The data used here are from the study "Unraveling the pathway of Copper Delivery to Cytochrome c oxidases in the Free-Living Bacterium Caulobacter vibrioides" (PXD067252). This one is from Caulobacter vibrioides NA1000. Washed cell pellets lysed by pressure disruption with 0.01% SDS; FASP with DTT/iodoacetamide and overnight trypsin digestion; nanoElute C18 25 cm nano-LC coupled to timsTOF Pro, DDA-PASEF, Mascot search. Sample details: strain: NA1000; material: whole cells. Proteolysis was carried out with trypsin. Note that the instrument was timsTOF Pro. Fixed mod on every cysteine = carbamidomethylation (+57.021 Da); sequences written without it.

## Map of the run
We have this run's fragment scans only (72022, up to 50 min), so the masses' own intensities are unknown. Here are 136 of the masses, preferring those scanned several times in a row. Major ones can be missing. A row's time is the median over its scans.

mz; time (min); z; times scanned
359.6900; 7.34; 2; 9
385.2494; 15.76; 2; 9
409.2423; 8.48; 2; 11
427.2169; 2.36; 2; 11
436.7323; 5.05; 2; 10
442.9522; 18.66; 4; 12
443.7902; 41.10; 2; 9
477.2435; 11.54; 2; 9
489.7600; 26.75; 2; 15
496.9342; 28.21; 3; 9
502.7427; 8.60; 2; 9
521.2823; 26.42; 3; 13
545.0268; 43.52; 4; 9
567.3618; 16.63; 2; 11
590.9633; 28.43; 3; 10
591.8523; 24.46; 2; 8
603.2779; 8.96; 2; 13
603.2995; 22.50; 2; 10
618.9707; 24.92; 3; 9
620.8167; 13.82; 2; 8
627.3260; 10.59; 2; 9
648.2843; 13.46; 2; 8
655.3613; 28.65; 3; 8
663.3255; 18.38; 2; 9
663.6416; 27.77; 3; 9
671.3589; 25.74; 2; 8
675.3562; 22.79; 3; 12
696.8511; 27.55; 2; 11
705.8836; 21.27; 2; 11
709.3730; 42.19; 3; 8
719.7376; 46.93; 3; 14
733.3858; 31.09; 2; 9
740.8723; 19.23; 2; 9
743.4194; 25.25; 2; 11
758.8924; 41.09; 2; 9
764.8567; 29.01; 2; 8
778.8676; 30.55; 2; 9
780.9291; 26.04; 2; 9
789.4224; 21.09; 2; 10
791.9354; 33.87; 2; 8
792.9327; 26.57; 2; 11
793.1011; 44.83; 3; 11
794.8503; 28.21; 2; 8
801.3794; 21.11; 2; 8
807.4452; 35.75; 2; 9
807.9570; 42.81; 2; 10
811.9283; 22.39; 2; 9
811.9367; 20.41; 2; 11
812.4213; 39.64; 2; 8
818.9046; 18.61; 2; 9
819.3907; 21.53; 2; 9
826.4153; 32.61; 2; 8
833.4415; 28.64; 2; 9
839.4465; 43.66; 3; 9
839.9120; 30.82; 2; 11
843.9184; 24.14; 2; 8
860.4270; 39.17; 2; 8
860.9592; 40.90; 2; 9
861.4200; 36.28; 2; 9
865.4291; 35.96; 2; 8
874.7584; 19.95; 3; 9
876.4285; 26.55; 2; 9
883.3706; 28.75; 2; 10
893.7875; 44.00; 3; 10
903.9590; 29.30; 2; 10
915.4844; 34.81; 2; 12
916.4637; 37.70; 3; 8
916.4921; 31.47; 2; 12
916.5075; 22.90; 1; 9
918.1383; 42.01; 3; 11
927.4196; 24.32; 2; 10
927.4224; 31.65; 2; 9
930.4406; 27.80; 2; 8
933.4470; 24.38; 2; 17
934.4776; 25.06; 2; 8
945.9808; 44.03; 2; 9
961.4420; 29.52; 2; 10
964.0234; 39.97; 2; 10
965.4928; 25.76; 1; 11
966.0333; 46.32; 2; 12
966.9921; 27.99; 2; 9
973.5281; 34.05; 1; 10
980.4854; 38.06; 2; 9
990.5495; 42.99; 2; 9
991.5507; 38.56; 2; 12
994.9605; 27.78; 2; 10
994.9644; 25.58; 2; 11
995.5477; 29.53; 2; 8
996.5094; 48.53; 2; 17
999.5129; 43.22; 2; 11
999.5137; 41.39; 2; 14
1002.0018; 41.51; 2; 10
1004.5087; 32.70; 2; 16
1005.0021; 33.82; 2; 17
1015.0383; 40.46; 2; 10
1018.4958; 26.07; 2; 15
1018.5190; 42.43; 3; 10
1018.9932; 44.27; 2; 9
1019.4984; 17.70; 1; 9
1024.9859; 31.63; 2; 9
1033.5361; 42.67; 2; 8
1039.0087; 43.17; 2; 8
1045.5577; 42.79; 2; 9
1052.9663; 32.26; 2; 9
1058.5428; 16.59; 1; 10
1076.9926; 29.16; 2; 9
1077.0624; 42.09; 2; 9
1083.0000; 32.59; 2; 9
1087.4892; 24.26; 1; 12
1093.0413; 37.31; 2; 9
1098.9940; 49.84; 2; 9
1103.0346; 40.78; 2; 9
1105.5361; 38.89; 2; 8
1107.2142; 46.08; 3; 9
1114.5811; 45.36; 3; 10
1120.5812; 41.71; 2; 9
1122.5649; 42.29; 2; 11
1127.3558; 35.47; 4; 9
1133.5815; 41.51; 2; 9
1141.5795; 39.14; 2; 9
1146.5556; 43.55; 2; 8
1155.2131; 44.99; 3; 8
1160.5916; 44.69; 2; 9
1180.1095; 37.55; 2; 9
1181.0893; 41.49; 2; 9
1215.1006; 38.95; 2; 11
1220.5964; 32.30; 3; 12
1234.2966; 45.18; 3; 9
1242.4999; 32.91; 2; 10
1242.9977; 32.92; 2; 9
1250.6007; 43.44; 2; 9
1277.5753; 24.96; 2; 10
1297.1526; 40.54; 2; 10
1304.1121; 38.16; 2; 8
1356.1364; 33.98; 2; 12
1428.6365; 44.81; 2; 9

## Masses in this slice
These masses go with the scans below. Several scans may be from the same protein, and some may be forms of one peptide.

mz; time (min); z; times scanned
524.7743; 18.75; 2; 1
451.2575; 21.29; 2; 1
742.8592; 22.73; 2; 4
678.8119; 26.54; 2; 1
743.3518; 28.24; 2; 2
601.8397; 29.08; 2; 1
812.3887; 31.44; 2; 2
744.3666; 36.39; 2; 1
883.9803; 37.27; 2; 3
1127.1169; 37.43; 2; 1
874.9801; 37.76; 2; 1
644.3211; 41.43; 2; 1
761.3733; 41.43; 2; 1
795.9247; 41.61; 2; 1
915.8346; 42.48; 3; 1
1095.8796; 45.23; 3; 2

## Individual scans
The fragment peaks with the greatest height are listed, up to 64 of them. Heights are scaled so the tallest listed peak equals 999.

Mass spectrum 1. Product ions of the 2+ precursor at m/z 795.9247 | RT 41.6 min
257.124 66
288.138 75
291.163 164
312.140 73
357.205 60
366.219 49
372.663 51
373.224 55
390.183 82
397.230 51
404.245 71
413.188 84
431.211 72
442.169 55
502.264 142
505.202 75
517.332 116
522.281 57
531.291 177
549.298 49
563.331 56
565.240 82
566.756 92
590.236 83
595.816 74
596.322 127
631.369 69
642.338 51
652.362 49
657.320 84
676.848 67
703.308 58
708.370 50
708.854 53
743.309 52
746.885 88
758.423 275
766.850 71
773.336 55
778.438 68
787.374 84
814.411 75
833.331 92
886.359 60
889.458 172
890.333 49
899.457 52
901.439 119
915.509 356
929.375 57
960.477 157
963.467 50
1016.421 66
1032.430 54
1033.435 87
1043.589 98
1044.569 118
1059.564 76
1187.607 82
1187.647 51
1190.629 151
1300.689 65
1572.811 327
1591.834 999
Peak assignments:
- 288.138: b3
- 291.163: y3
- 404.245: y4
- 413.188: internal FQH
- 517.332: y5
- 522.281: y9(2+)
- 595.816: y10(2+)
- 631.369: y6
- 642.338: b11-17(2+)
- 652.362: y11(2+)
- 778.438: y7
- 915.509: y8
- 960.477: b8
- 1187.607: b10
- 1190.629: y10
- 1300.689: b11
Peptide call: VGMIFQHFNLLSGK (99%)
From: Methionine import ATP-binding protein MetN (metN, Q9A502)

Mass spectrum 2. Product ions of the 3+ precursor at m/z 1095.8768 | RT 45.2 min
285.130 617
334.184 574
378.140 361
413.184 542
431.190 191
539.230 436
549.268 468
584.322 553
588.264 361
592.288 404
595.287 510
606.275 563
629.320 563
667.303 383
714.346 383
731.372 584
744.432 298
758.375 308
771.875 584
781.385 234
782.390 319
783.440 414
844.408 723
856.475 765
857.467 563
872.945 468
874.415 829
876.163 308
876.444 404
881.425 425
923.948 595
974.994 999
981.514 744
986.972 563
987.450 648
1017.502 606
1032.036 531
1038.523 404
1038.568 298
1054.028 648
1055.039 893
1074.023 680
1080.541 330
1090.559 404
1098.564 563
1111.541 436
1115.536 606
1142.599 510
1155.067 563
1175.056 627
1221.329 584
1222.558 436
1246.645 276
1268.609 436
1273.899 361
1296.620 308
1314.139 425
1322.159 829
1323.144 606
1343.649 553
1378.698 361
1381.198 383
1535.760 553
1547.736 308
Peak assignments:
- 413.184: b5-18
- 431.190: b5
- 584.322: b12-17(2+)
- 667.303: y6
- 771.875: y15(2+)
- 881.425: y8
- 986.972: y19(2+)
- 1038.568: b11-18
- 1080.541: b22-17(2+)
- 1115.536: y21(2+)
- 1322.159: y25(2+)
- 1378.698: y26(2+)
- 1535.760: y30(2+)
Peptide call: NTSAGVINVVTKEPEFGFGASAEVTLGNYDAK (90%)
From: TonB-dependent receptor (CCNA_03444, A0A0H3CDA5)

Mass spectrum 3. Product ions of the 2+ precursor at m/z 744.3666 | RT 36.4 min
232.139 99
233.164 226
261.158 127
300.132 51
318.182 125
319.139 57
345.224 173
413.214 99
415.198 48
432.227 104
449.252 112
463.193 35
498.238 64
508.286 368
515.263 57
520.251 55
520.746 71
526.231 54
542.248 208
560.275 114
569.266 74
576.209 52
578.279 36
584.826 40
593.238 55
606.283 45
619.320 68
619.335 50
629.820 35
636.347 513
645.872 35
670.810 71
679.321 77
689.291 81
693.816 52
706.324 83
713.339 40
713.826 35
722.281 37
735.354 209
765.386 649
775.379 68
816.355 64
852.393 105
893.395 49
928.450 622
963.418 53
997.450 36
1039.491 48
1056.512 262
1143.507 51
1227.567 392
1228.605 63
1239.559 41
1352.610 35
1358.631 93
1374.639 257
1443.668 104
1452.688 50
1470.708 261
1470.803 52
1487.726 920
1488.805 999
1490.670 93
Peak assignments:
- 232.139: y2
- 233.164: a2
- 261.158: b2
- 300.132: internal GNQ
- 318.182: b3
- 319.139: internal FGN
- 345.224: y3
- 415.198: b4-17
- 432.227: b4
- 463.193: internal GNQY
- 508.286: y4
- 520.251: y8-17(2+)
- 560.275: b5
- 619.320: y5-17
- 636.347: y5
- 679.321: y11-17(2+)
- 706.324: b6-17
- 735.354: p-18(2+)
- 765.386: y6
- 852.393: b7
- 928.450: y7
- 963.418: b8-17
- 1039.491: y8-17
- 1056.512: y8
- 1143.507: b9
- 1227.567: y10
- 1239.559: b10-17
- 1374.639: y11
- 1487.726: p
Peptide call: LFGNQYEQYLGR (99%)
From: TonB-dependent receptor (CCNA_03444, A0A0H3CDA5)

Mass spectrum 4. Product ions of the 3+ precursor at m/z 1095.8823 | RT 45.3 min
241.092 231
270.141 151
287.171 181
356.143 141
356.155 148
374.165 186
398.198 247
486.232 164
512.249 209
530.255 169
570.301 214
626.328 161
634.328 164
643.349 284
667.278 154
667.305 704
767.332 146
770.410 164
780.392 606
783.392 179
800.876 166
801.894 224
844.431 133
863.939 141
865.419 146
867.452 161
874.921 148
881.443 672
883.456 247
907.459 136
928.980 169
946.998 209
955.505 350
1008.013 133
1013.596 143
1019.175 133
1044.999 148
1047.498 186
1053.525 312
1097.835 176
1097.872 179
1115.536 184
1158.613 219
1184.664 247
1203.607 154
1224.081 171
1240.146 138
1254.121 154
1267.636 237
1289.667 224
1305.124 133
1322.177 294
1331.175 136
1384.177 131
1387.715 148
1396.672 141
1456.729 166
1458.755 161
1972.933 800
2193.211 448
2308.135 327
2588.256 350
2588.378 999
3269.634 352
The same precursor as scan 2 and at about the same time. Shared peaks include scan 2's y6, y8, y21(2+) and y25(2+).
Peak assignments:
- 356.143: internal EPE
- 356.155: b4-18
- 374.165: b4
- 512.249: b6-18
- 530.255: b6
- 643.349: b7
- 667.305: y6
- 770.410: b15(2+)
- 780.392: y7
- 863.939: b17-17(2+)
- 865.419: y17-17(2+)
- 881.443: y8
- 955.505: b10
- 1044.999: b21-17(2+)
- 1053.525: b21(2+)
- 1115.536: y21(2+)
- 1184.664: b12
- 1267.636: y12
- 1322.177: y25(2+)
- 1456.729: y28(2+)
- 1972.933: y19
Peptide call: NTSAGVINVVTKEPEFGFGASAEVTLGNYDAK (90%)
From: TonB-dependent receptor (CCNA_03444, A0A0H3CDA5)

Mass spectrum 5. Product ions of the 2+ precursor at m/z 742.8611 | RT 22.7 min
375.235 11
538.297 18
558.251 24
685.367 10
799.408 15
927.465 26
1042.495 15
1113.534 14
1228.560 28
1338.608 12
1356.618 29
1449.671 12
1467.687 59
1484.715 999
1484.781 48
Peak assignments:
- 375.235: y3
- 538.297: y4
- 558.251: b5
- 685.367: y5
- 799.408: y6
- 927.465: y7
- 1042.495: y8
- 1113.534: y9
- 1228.560: y10
- 1338.608: y11-18
- 1356.618: y11
- 1484.715: p
Peptide call: KQDADQNFYTVR (99%)
From: TonB-dependent receptor (CCNA_03444, A0A0H3CDA5)

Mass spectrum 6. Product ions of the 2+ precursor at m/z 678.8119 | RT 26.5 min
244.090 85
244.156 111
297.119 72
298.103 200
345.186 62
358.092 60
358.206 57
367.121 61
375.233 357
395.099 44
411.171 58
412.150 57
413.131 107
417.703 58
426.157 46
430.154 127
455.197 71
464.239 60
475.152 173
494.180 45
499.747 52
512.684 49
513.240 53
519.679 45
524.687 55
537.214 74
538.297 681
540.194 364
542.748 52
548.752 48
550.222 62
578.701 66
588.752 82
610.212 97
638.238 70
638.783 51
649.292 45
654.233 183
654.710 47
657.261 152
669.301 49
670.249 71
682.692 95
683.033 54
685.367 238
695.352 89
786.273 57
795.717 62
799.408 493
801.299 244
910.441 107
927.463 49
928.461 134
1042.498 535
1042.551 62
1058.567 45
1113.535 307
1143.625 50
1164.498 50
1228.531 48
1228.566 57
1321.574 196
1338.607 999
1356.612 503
Compared with scan 5, the neutral mass is about 128.10 Da lighter. The peaks in common include that scan's y3, y4, y5, y6, y7, y8, y9 and y10. Shifted by that mass: scan 5's b5 to 430.154 (b4 here).
Peak assignments:
- 244.090: b2
- 297.119: b3-18
- 298.103: b3-17
- 358.206: y3-17
- 375.233: y3
- 412.150: b4-18
- 413.131: b4-17
- 430.154: b4
- 464.239: y7(2+)
- 513.240: y8-17(2+)
- 538.297: y4
- 540.194: b5-18
- 548.752: y9-17(2+)
- 685.367: y5
- 799.408: y6
- 910.441: y7-17
- 927.463: y7
- 1042.498: y8
- 1113.535: y9
- 1164.498: b10-18
- 1228.566: y10
- 1356.612: p
Peptide call: QDADQNFYTVR (99%)
From: TonB-dependent receptor (CCNA_03444, A0A0H3CDA5)

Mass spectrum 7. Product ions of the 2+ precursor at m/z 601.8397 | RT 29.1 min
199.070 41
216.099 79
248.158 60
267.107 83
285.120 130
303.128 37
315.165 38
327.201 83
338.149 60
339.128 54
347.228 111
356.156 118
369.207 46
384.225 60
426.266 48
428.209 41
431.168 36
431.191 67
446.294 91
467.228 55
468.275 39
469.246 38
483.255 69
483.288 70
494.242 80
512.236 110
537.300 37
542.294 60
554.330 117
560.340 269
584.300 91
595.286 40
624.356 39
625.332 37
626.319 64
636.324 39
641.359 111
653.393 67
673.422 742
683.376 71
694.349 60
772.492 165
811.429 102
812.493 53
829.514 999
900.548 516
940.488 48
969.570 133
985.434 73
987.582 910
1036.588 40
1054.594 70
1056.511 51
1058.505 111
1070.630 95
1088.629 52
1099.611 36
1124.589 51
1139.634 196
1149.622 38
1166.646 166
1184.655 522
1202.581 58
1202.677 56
Peak assignments:
- 199.070: b2-17
- 216.099: b2
- 248.158: y2
- 285.120: b3-18
- 303.128: b3
- 315.165: internal SAGV
- 327.201: internal VIN
- 347.228: y3
- 356.156: b4-18
- 384.225: internal GVIN
- 431.191: b5
- 446.294: y4
- 560.340: y5
- 625.332: b7-18
- 626.319: b7-17
- 673.422: y6
- 772.492: y7
- 812.493: y8-17
- 829.514: y8
- 900.548: y9
- 969.570: y10-18
- 987.582: y10
- 1070.630: y11-18
- 1088.629: y11
- 1202.677: p
Peptide call: NTSAGVINVVTK (99%)
From: TonB-dependent receptor (CCNA_03444, A0A0H3CDA5)

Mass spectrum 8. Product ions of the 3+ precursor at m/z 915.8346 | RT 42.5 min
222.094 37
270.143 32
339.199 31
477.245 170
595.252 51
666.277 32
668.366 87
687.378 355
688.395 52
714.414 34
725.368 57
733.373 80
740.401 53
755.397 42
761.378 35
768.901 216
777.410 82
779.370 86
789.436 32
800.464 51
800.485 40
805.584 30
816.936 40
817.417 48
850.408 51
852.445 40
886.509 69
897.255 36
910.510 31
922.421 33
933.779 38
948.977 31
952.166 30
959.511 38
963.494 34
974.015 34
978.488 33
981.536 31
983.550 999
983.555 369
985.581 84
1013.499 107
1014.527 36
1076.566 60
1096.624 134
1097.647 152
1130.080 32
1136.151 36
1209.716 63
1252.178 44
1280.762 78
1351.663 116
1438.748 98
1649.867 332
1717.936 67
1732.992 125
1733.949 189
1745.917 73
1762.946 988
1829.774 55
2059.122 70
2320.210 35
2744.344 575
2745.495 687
Peak assignments:
- 477.245: b4
- 687.378: b6
- 733.373: b14(2+)
- 768.901: b15(2+)
- 816.936: b16-17(2+)
- 886.509: y9
- 981.536: y20(2+)
- 983.550: y10
- 1013.499: b9
- 1096.624: y11
- 1209.716: y12
- 1280.762: y13
- 1649.867: b16
- 1732.992: y18
- 1745.917: b17-17
- 1762.946: b17
- 2059.122: y21
- 2745.495: p
Peptide call: YGKQPIPNDPGNALALLPGSNLSLAPK (90%)
From: TonB-dependent receptor (CCNA_03444, A0A0H3CDA5)

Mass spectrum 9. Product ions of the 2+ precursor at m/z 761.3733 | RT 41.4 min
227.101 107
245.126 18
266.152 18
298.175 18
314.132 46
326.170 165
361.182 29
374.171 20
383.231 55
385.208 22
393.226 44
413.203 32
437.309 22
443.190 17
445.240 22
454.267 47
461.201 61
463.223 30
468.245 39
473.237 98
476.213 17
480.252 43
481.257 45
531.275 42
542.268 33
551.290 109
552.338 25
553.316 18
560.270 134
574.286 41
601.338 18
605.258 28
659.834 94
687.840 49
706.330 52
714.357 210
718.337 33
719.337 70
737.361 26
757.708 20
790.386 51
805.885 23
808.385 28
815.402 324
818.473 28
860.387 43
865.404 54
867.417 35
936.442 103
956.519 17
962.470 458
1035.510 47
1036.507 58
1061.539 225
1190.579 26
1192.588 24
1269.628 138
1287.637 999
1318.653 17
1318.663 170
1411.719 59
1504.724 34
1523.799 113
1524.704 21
Peak assignments:
- 227.101: internal PE
- 314.132: internal SPE
- 326.170: internal PEV
- 393.226: y3
- 413.203: internal SPEV
- 443.190: b4-18
- 461.201: b4
- 463.223: y4-17
- 473.237: internal PEVF
- 480.252: y4
- 531.275: y9(2+)
- 542.268: b5-18
- 551.290: y5
- 560.270: b5
- 574.286: internal PEVFT
- 687.840: y12(2+)
- 714.357: y6
- 790.386: b7-18
- 808.385: b7
- 815.402: y7
- 962.470: y8
- 1061.539: y9
- 1190.579: y10
- 1269.628: y11-18
- 1287.637: y11
Peptide call: FSPEVFTYASFAR (99%)
From: TonB-dependent receptor (CCNA_03444, A0A0H3CDA5)
Further peaks fit a co-eluting peptide: TTPSVVAFLEDGER (2+, m/z 760.88): y3 361.182, y6 718.337, y7 865.404, y8 936.442, y9 1035.510, y12 1318.663

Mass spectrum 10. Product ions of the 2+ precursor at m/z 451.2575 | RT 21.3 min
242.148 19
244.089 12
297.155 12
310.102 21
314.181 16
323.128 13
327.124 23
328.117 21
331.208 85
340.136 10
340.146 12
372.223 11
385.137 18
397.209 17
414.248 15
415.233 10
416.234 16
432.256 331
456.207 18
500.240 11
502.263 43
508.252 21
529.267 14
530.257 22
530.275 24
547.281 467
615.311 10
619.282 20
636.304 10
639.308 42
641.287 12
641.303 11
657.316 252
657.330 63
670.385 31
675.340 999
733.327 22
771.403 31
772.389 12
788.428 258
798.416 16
Peak assignments:
- 242.148: internal LQ
- 314.181: y3-17
- 331.208: y3
- 414.248: y4-18
- 415.233: y4-17
- 432.256: y4
- 529.267: y5-18
- 530.257: y5-17
- 547.281: y5
- 657.330: y6-18
- 675.340: y6
- 771.403: y7-17
- 788.428: y7
Peptide call: LLQDTGVR (99%)
From: TonB-dependent receptor (CCNA_03444, A0A0H3CDA5)

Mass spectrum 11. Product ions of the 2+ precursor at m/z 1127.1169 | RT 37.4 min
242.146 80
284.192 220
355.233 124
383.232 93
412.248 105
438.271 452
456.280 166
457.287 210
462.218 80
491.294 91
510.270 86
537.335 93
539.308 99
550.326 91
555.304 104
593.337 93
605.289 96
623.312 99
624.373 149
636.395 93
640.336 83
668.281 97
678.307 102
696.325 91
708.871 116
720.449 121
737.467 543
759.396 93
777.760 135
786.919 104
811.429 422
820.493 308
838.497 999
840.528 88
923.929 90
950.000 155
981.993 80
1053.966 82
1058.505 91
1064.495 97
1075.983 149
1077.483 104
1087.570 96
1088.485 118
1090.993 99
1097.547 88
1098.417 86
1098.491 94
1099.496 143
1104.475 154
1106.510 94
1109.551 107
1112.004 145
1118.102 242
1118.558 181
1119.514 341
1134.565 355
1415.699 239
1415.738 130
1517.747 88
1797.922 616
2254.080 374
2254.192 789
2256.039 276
Peak assignments:
- 284.192: b3
- 355.233: b4
- 438.271: b5-18
- 456.280: b5
- 605.289: internal PPSPPE
- 624.373: b7
- 678.307: internal PEPPQE
- 737.467: b8
- 811.429: y7
- 820.493: b9-18
- 838.497: b9
- 950.000: y18(2+)
- 1118.102: p-18(2+)
- 1134.565: y10
- 1415.699: y13
- 1797.922: y17
Peptide call: AVLATPAITPPSPPEPPQEVNK (90%)
From: Type IV secretory pathway, VirB9 channel protein (CCNA_02503, A0A0H3CCA3)

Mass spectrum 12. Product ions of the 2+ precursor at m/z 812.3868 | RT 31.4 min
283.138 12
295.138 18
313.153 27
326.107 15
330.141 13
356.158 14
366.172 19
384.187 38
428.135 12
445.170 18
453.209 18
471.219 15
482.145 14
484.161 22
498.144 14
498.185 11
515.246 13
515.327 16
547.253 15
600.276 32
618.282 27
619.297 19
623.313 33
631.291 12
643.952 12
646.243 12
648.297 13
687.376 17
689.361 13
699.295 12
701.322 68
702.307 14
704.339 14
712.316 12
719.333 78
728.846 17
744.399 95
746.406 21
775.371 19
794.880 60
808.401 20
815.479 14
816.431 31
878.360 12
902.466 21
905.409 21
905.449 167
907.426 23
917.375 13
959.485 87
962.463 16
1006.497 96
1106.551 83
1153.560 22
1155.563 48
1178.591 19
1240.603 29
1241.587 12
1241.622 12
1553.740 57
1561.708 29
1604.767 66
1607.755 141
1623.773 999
Peak assignments:
- 283.138: b3
- 295.138: internal PNT-18
- 313.153: internal PNT
- 366.172: b4-18
- 384.187: b4
- 453.209: y3
- 471.219: b5
- 547.253: internal PNTSF
- 600.276: b6-18
- 618.282: b6
- 623.313: y5
- 648.297: internal PNTSFT
- 701.322: b7-18
- 702.307: b7-17
- 719.333: b7
- 808.401: y7
- 905.449: y8
- 1006.497: y9
- 1153.560: y10
- 1240.603: y11
- 1623.773: p
Peptide call: APNTSFTPGQGLYDR (99%)
From: TonB-dependent receptor (CCNA_03444, A0A0H3CDA5)

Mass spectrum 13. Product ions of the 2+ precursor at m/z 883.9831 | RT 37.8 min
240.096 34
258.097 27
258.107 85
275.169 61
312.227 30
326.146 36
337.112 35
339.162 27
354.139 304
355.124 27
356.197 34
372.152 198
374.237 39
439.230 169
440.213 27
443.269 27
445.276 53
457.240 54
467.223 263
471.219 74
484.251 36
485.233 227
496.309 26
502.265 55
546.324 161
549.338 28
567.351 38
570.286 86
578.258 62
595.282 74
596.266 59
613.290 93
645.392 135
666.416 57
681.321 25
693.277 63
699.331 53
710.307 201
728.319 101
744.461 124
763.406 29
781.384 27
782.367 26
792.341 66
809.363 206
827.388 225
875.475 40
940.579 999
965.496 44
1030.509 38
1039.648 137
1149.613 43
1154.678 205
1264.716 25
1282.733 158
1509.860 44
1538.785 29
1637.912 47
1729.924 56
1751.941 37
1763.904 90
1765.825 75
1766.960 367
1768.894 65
Peak assignments:
- 240.096: b2-18
- 258.107: b2
- 275.169: y3
- 354.139: b3-18
- 355.124: b3-17
- 372.152: b3
- 374.237: y4
- 440.213: internal QDVP
- 445.276: y5
- 457.240: a4
- 467.223: b4-18
- 471.219: internal NLQD
- 484.251: internal QNLQ
- 485.233: b4
- 496.309: internal PVVVT
- 546.324: y6
- 567.351: internal PVVVTA
- 595.282: b5-18
- 596.266: b5-17
- 613.290: b5
- 645.392: y7
- 710.307: b6-18
- 728.319: b6
- 744.461: y8
- 827.388: b7
- 875.475: p-17(2+)
- 940.579: y10
- 1039.648: y11
- 1154.678: y12
- 1264.716: y13-18
- 1282.733: y13
- 1509.860: y15
- 1637.912: y16
- 1766.960: p
Peptide call: EQNLQDVPVVVTAVGAK (99%)
From: TonB-dependent receptor (CCNA_03444, A0A0H3CDA5)

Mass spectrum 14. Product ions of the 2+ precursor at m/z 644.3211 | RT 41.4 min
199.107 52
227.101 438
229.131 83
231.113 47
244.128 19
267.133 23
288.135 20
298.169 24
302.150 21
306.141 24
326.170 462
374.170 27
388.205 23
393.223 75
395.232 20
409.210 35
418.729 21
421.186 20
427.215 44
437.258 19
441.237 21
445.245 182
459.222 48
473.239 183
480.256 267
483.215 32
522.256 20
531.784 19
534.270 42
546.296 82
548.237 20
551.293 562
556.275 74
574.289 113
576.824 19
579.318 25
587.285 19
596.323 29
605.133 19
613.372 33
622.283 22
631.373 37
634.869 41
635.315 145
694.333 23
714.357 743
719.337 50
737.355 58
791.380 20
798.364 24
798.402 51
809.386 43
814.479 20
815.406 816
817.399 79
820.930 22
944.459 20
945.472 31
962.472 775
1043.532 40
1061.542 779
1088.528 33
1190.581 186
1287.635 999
Relative to scan 9, this peptide measures about 234.10 Da lighter. Recurring here: that scan's y3, y4, y5, y6, y7, y8, y9 and y10. Shifted by that mass: that scan's b4 to 227.101 (b2 here), b5 to 326.170 (b3 here), b7 to 574.289 (b5 here).
Peak assignments:
- 199.107: a2
- 227.101: b2
- 229.131: y2-17
- 326.170: b3
- 393.223: y3
- 445.245: a4
- 473.239: b4
- 480.256: y4
- 534.270: y5-17
- 546.296: a5
- 551.293: y5
- 556.275: b5-18
- 574.289: b5
- 587.285: y10-17(2+)
- 635.315: p-18(2+)
- 714.357: y6
- 719.337: b6-18
- 737.355: b6
- 815.406: y7
- 944.459: y8-18
- 962.472: y8
- 1043.532: y9-18
- 1061.542: y9
- 1190.581: y10
- 1287.635: p
Peptide call: PEVFTYASFAR (99%)
From: TonB-dependent receptor (CCNA_03444, A0A0H3CDA5)

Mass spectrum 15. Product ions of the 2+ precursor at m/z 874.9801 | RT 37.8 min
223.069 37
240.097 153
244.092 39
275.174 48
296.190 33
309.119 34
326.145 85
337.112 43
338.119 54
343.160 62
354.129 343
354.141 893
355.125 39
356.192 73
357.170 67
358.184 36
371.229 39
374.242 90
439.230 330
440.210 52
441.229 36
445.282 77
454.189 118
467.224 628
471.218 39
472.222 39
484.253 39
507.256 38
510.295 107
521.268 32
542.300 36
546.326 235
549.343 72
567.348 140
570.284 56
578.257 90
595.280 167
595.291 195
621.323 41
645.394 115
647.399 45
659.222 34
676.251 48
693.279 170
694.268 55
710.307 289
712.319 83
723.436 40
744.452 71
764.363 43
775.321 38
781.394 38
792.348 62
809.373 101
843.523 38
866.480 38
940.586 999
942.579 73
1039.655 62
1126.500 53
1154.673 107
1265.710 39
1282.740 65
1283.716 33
Against scan 13, this peptide measures about 18.01 Da lighter. The peaks in common include scan 13's y5, y6, y7, y8, y10, y11, y12 and y13. Shifted by that mass: scan 13's b2 to 240.097, b3 to 354.141, b4 to 467.224, b5 to 595.280, b6 to 710.307.
Peak assignments:
- 223.069: b2-17
- 240.097: b2
- 244.092: internal QD
- 275.174: y3
- 326.145: a3
- 337.112: b3-17
- 343.160: internal QDV
- 354.141: b3
- 356.192: internal QNL
- 371.229: internal VVTA
- 374.242: y4
- 439.230: a4
- 440.210: internal QDVP
- 445.282: y5
- 467.224: b4
- 471.218: internal NLQD
- 484.253: internal QNLQ
- 546.326: y6
- 567.348: internal PVVVTA
- 578.257: b5-17
- 595.280: b5
- 645.394: y7
- 693.279: b6-17
- 710.307: b6
- 744.452: y8
- 792.348: b7-17
- 809.373: b7
- 843.523: y9
- 866.480: p-17(2+)
- 940.586: y10
- 1039.655: y11
- 1154.673: y12
- 1265.710: y13-17
- 1282.740: y13
Peptide call: [Glu->pyro-Glu]-EQNLQDVPVVVTAVGAK (75%)
From: TonB-dependent receptor (CCNA_03444, A0A0H3CDA5), if the peptide is right

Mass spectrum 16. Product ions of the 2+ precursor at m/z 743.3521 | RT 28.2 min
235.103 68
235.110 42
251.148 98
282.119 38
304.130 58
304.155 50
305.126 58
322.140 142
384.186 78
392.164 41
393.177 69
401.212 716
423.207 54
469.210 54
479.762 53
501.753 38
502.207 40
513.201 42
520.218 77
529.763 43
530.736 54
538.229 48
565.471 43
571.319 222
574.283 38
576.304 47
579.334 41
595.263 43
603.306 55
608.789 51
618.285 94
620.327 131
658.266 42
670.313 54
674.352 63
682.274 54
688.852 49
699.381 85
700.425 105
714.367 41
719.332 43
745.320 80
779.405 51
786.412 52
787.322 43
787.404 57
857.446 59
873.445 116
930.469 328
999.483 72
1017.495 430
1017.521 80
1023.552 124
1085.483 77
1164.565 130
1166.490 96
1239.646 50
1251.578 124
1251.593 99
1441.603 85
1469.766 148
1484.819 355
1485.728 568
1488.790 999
Peak assignments:
- 235.110: b2
- 304.130: b3-18
- 322.140: b3
- 384.186: y3-17
- 401.212: y3
- 469.210: b4
- 538.229: b5-18
- 571.319: y5
- 574.283: y11-17(2+)
- 682.274: b7-18
- 699.381: y6
- 786.412: y7
- 787.322: b8
- 873.445: y8
- 930.469: y9
- 999.483: y10-18
- 1017.495: y10
- 1085.483: b11
- 1164.565: y11
- 1251.593: y12
Peptide call: AYSFSGSSQGLPER (99%)
From: Type IV secretory pathway, VirB9 channel protein (CCNA_02503, A0A0H3CCA3)

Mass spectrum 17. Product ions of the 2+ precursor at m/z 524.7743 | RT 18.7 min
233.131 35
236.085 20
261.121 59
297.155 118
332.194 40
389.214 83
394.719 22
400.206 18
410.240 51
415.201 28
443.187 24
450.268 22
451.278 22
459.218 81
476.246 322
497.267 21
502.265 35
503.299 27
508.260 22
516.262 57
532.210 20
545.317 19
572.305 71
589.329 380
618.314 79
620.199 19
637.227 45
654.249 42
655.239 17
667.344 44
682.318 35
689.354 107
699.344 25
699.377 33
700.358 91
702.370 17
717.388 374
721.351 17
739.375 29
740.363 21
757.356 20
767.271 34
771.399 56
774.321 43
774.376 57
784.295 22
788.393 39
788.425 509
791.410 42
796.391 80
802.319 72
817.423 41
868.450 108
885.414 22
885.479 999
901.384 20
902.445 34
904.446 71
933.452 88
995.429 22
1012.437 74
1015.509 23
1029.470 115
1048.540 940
Peak assignments:
- 233.131: a2
- 261.121: b2
- 297.155: internal PAQ
- 332.194: y3
- 389.214: y4
- 394.719: y8(2+)
- 410.240: internal PAQL
- 443.187: b4-17
- 459.218: y5-17
- 476.246: y5
- 497.267: internal PAQLS
- 516.262: p-17(2+)
- 572.305: y6-17
- 589.329: y6
- 699.344: b7-18
- 699.377: y7-18
- 700.358: y7-17
- 717.388: y7
- 757.356: b8-17
- 771.399: y8-17
- 774.376: b8
- 788.425: y8
- 868.450: y9-17
- 885.414: b9-17
- 885.479: y9
- 1048.540: p
Peptide call: YPAQLSGGQK (99%)
From: Methionine import ATP-binding protein MetN (metN, Q9A502)

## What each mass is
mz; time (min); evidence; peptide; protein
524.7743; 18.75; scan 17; YPAQLSGGQK; metN
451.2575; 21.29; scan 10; LLQDTGVR; TonB-dependent receptor (A0A0H3CDA5)
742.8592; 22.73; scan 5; KQDADQNFYTVR; TonB-dependent receptor (A0A0H3CDA5)
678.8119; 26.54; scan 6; QDADQNFYTVR; TonB-dependent receptor (A0A0H3CDA5)
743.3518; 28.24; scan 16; AYSFSGSSQGLPER; Type IV secretory pathway, VirB9 channel protein (A0A0H3CCA3)
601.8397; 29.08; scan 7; NTSAGVINVVTK; TonB-dependent receptor (A0A0H3CDA5)
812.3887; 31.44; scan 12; APNTSFTPGQGLYDR; TonB-dependent receptor (A0A0H3CDA5)
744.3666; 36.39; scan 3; LFGNQYEQYLGR; TonB-dependent receptor (A0A0H3CDA5)
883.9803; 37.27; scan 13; EQNLQDVPVVVTAVGAK; TonB-dependent receptor (A0A0H3CDA5)
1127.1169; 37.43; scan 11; AVLATPAITPPSPPEPPQEVNK; Type IV secretory pathway, VirB9 channel protein (A0A0H3CCA3)
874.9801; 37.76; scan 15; [Glu->pyro-Glu]-EQNLQDVPVVVTAVGAK (uncertain); TonB-dependent receptor (A0A0H3CDA5), if the peptide is right
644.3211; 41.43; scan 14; PEVFTYASFAR; TonB-dependent receptor (A0A0H3CDA5)
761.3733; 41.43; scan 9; FSPEVFTYASFAR; TonB-dependent receptor (A0A0H3CDA5)
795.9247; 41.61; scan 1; VGMIFQHFNLLSGK; metN
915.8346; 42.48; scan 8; YGKQPIPNDPGNALALLPGSNLSLAPK; TonB-dependent receptor (A0A0H3CDA5)
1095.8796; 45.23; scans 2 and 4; NTSAGVINVVTKEPEFGFGASAEVTLGNYDAK; TonB-dependent receptor (A0A0H3CDA5)

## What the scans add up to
- Scans 1 and 17: 2 peptides of Methionine import ATP-binding protein MetN (metN, Q9A502). These scans cover residues 82-95 and 135-144 of its 332 residues.
- Scans 2, 3, 4, 5, 6, 7, 8, 9, 10, 12, 13 and 14: 11 peptides of TonB-dependent receptor (CCNA_03444, A0A0H3CDA5). These scans cover residues 46-70, 152-183, 225-236, 398-409, 432-446, 557-569 and 686-712 of its 837 residues. Scan 15 may belong here too.
- Scans 11 and 16: 2 peptides of Type IV secretory pathway, VirB9 channel protein (CCNA_02503, A0A0H3CCA3). These scans cover residues 135-170 of its 252 residues.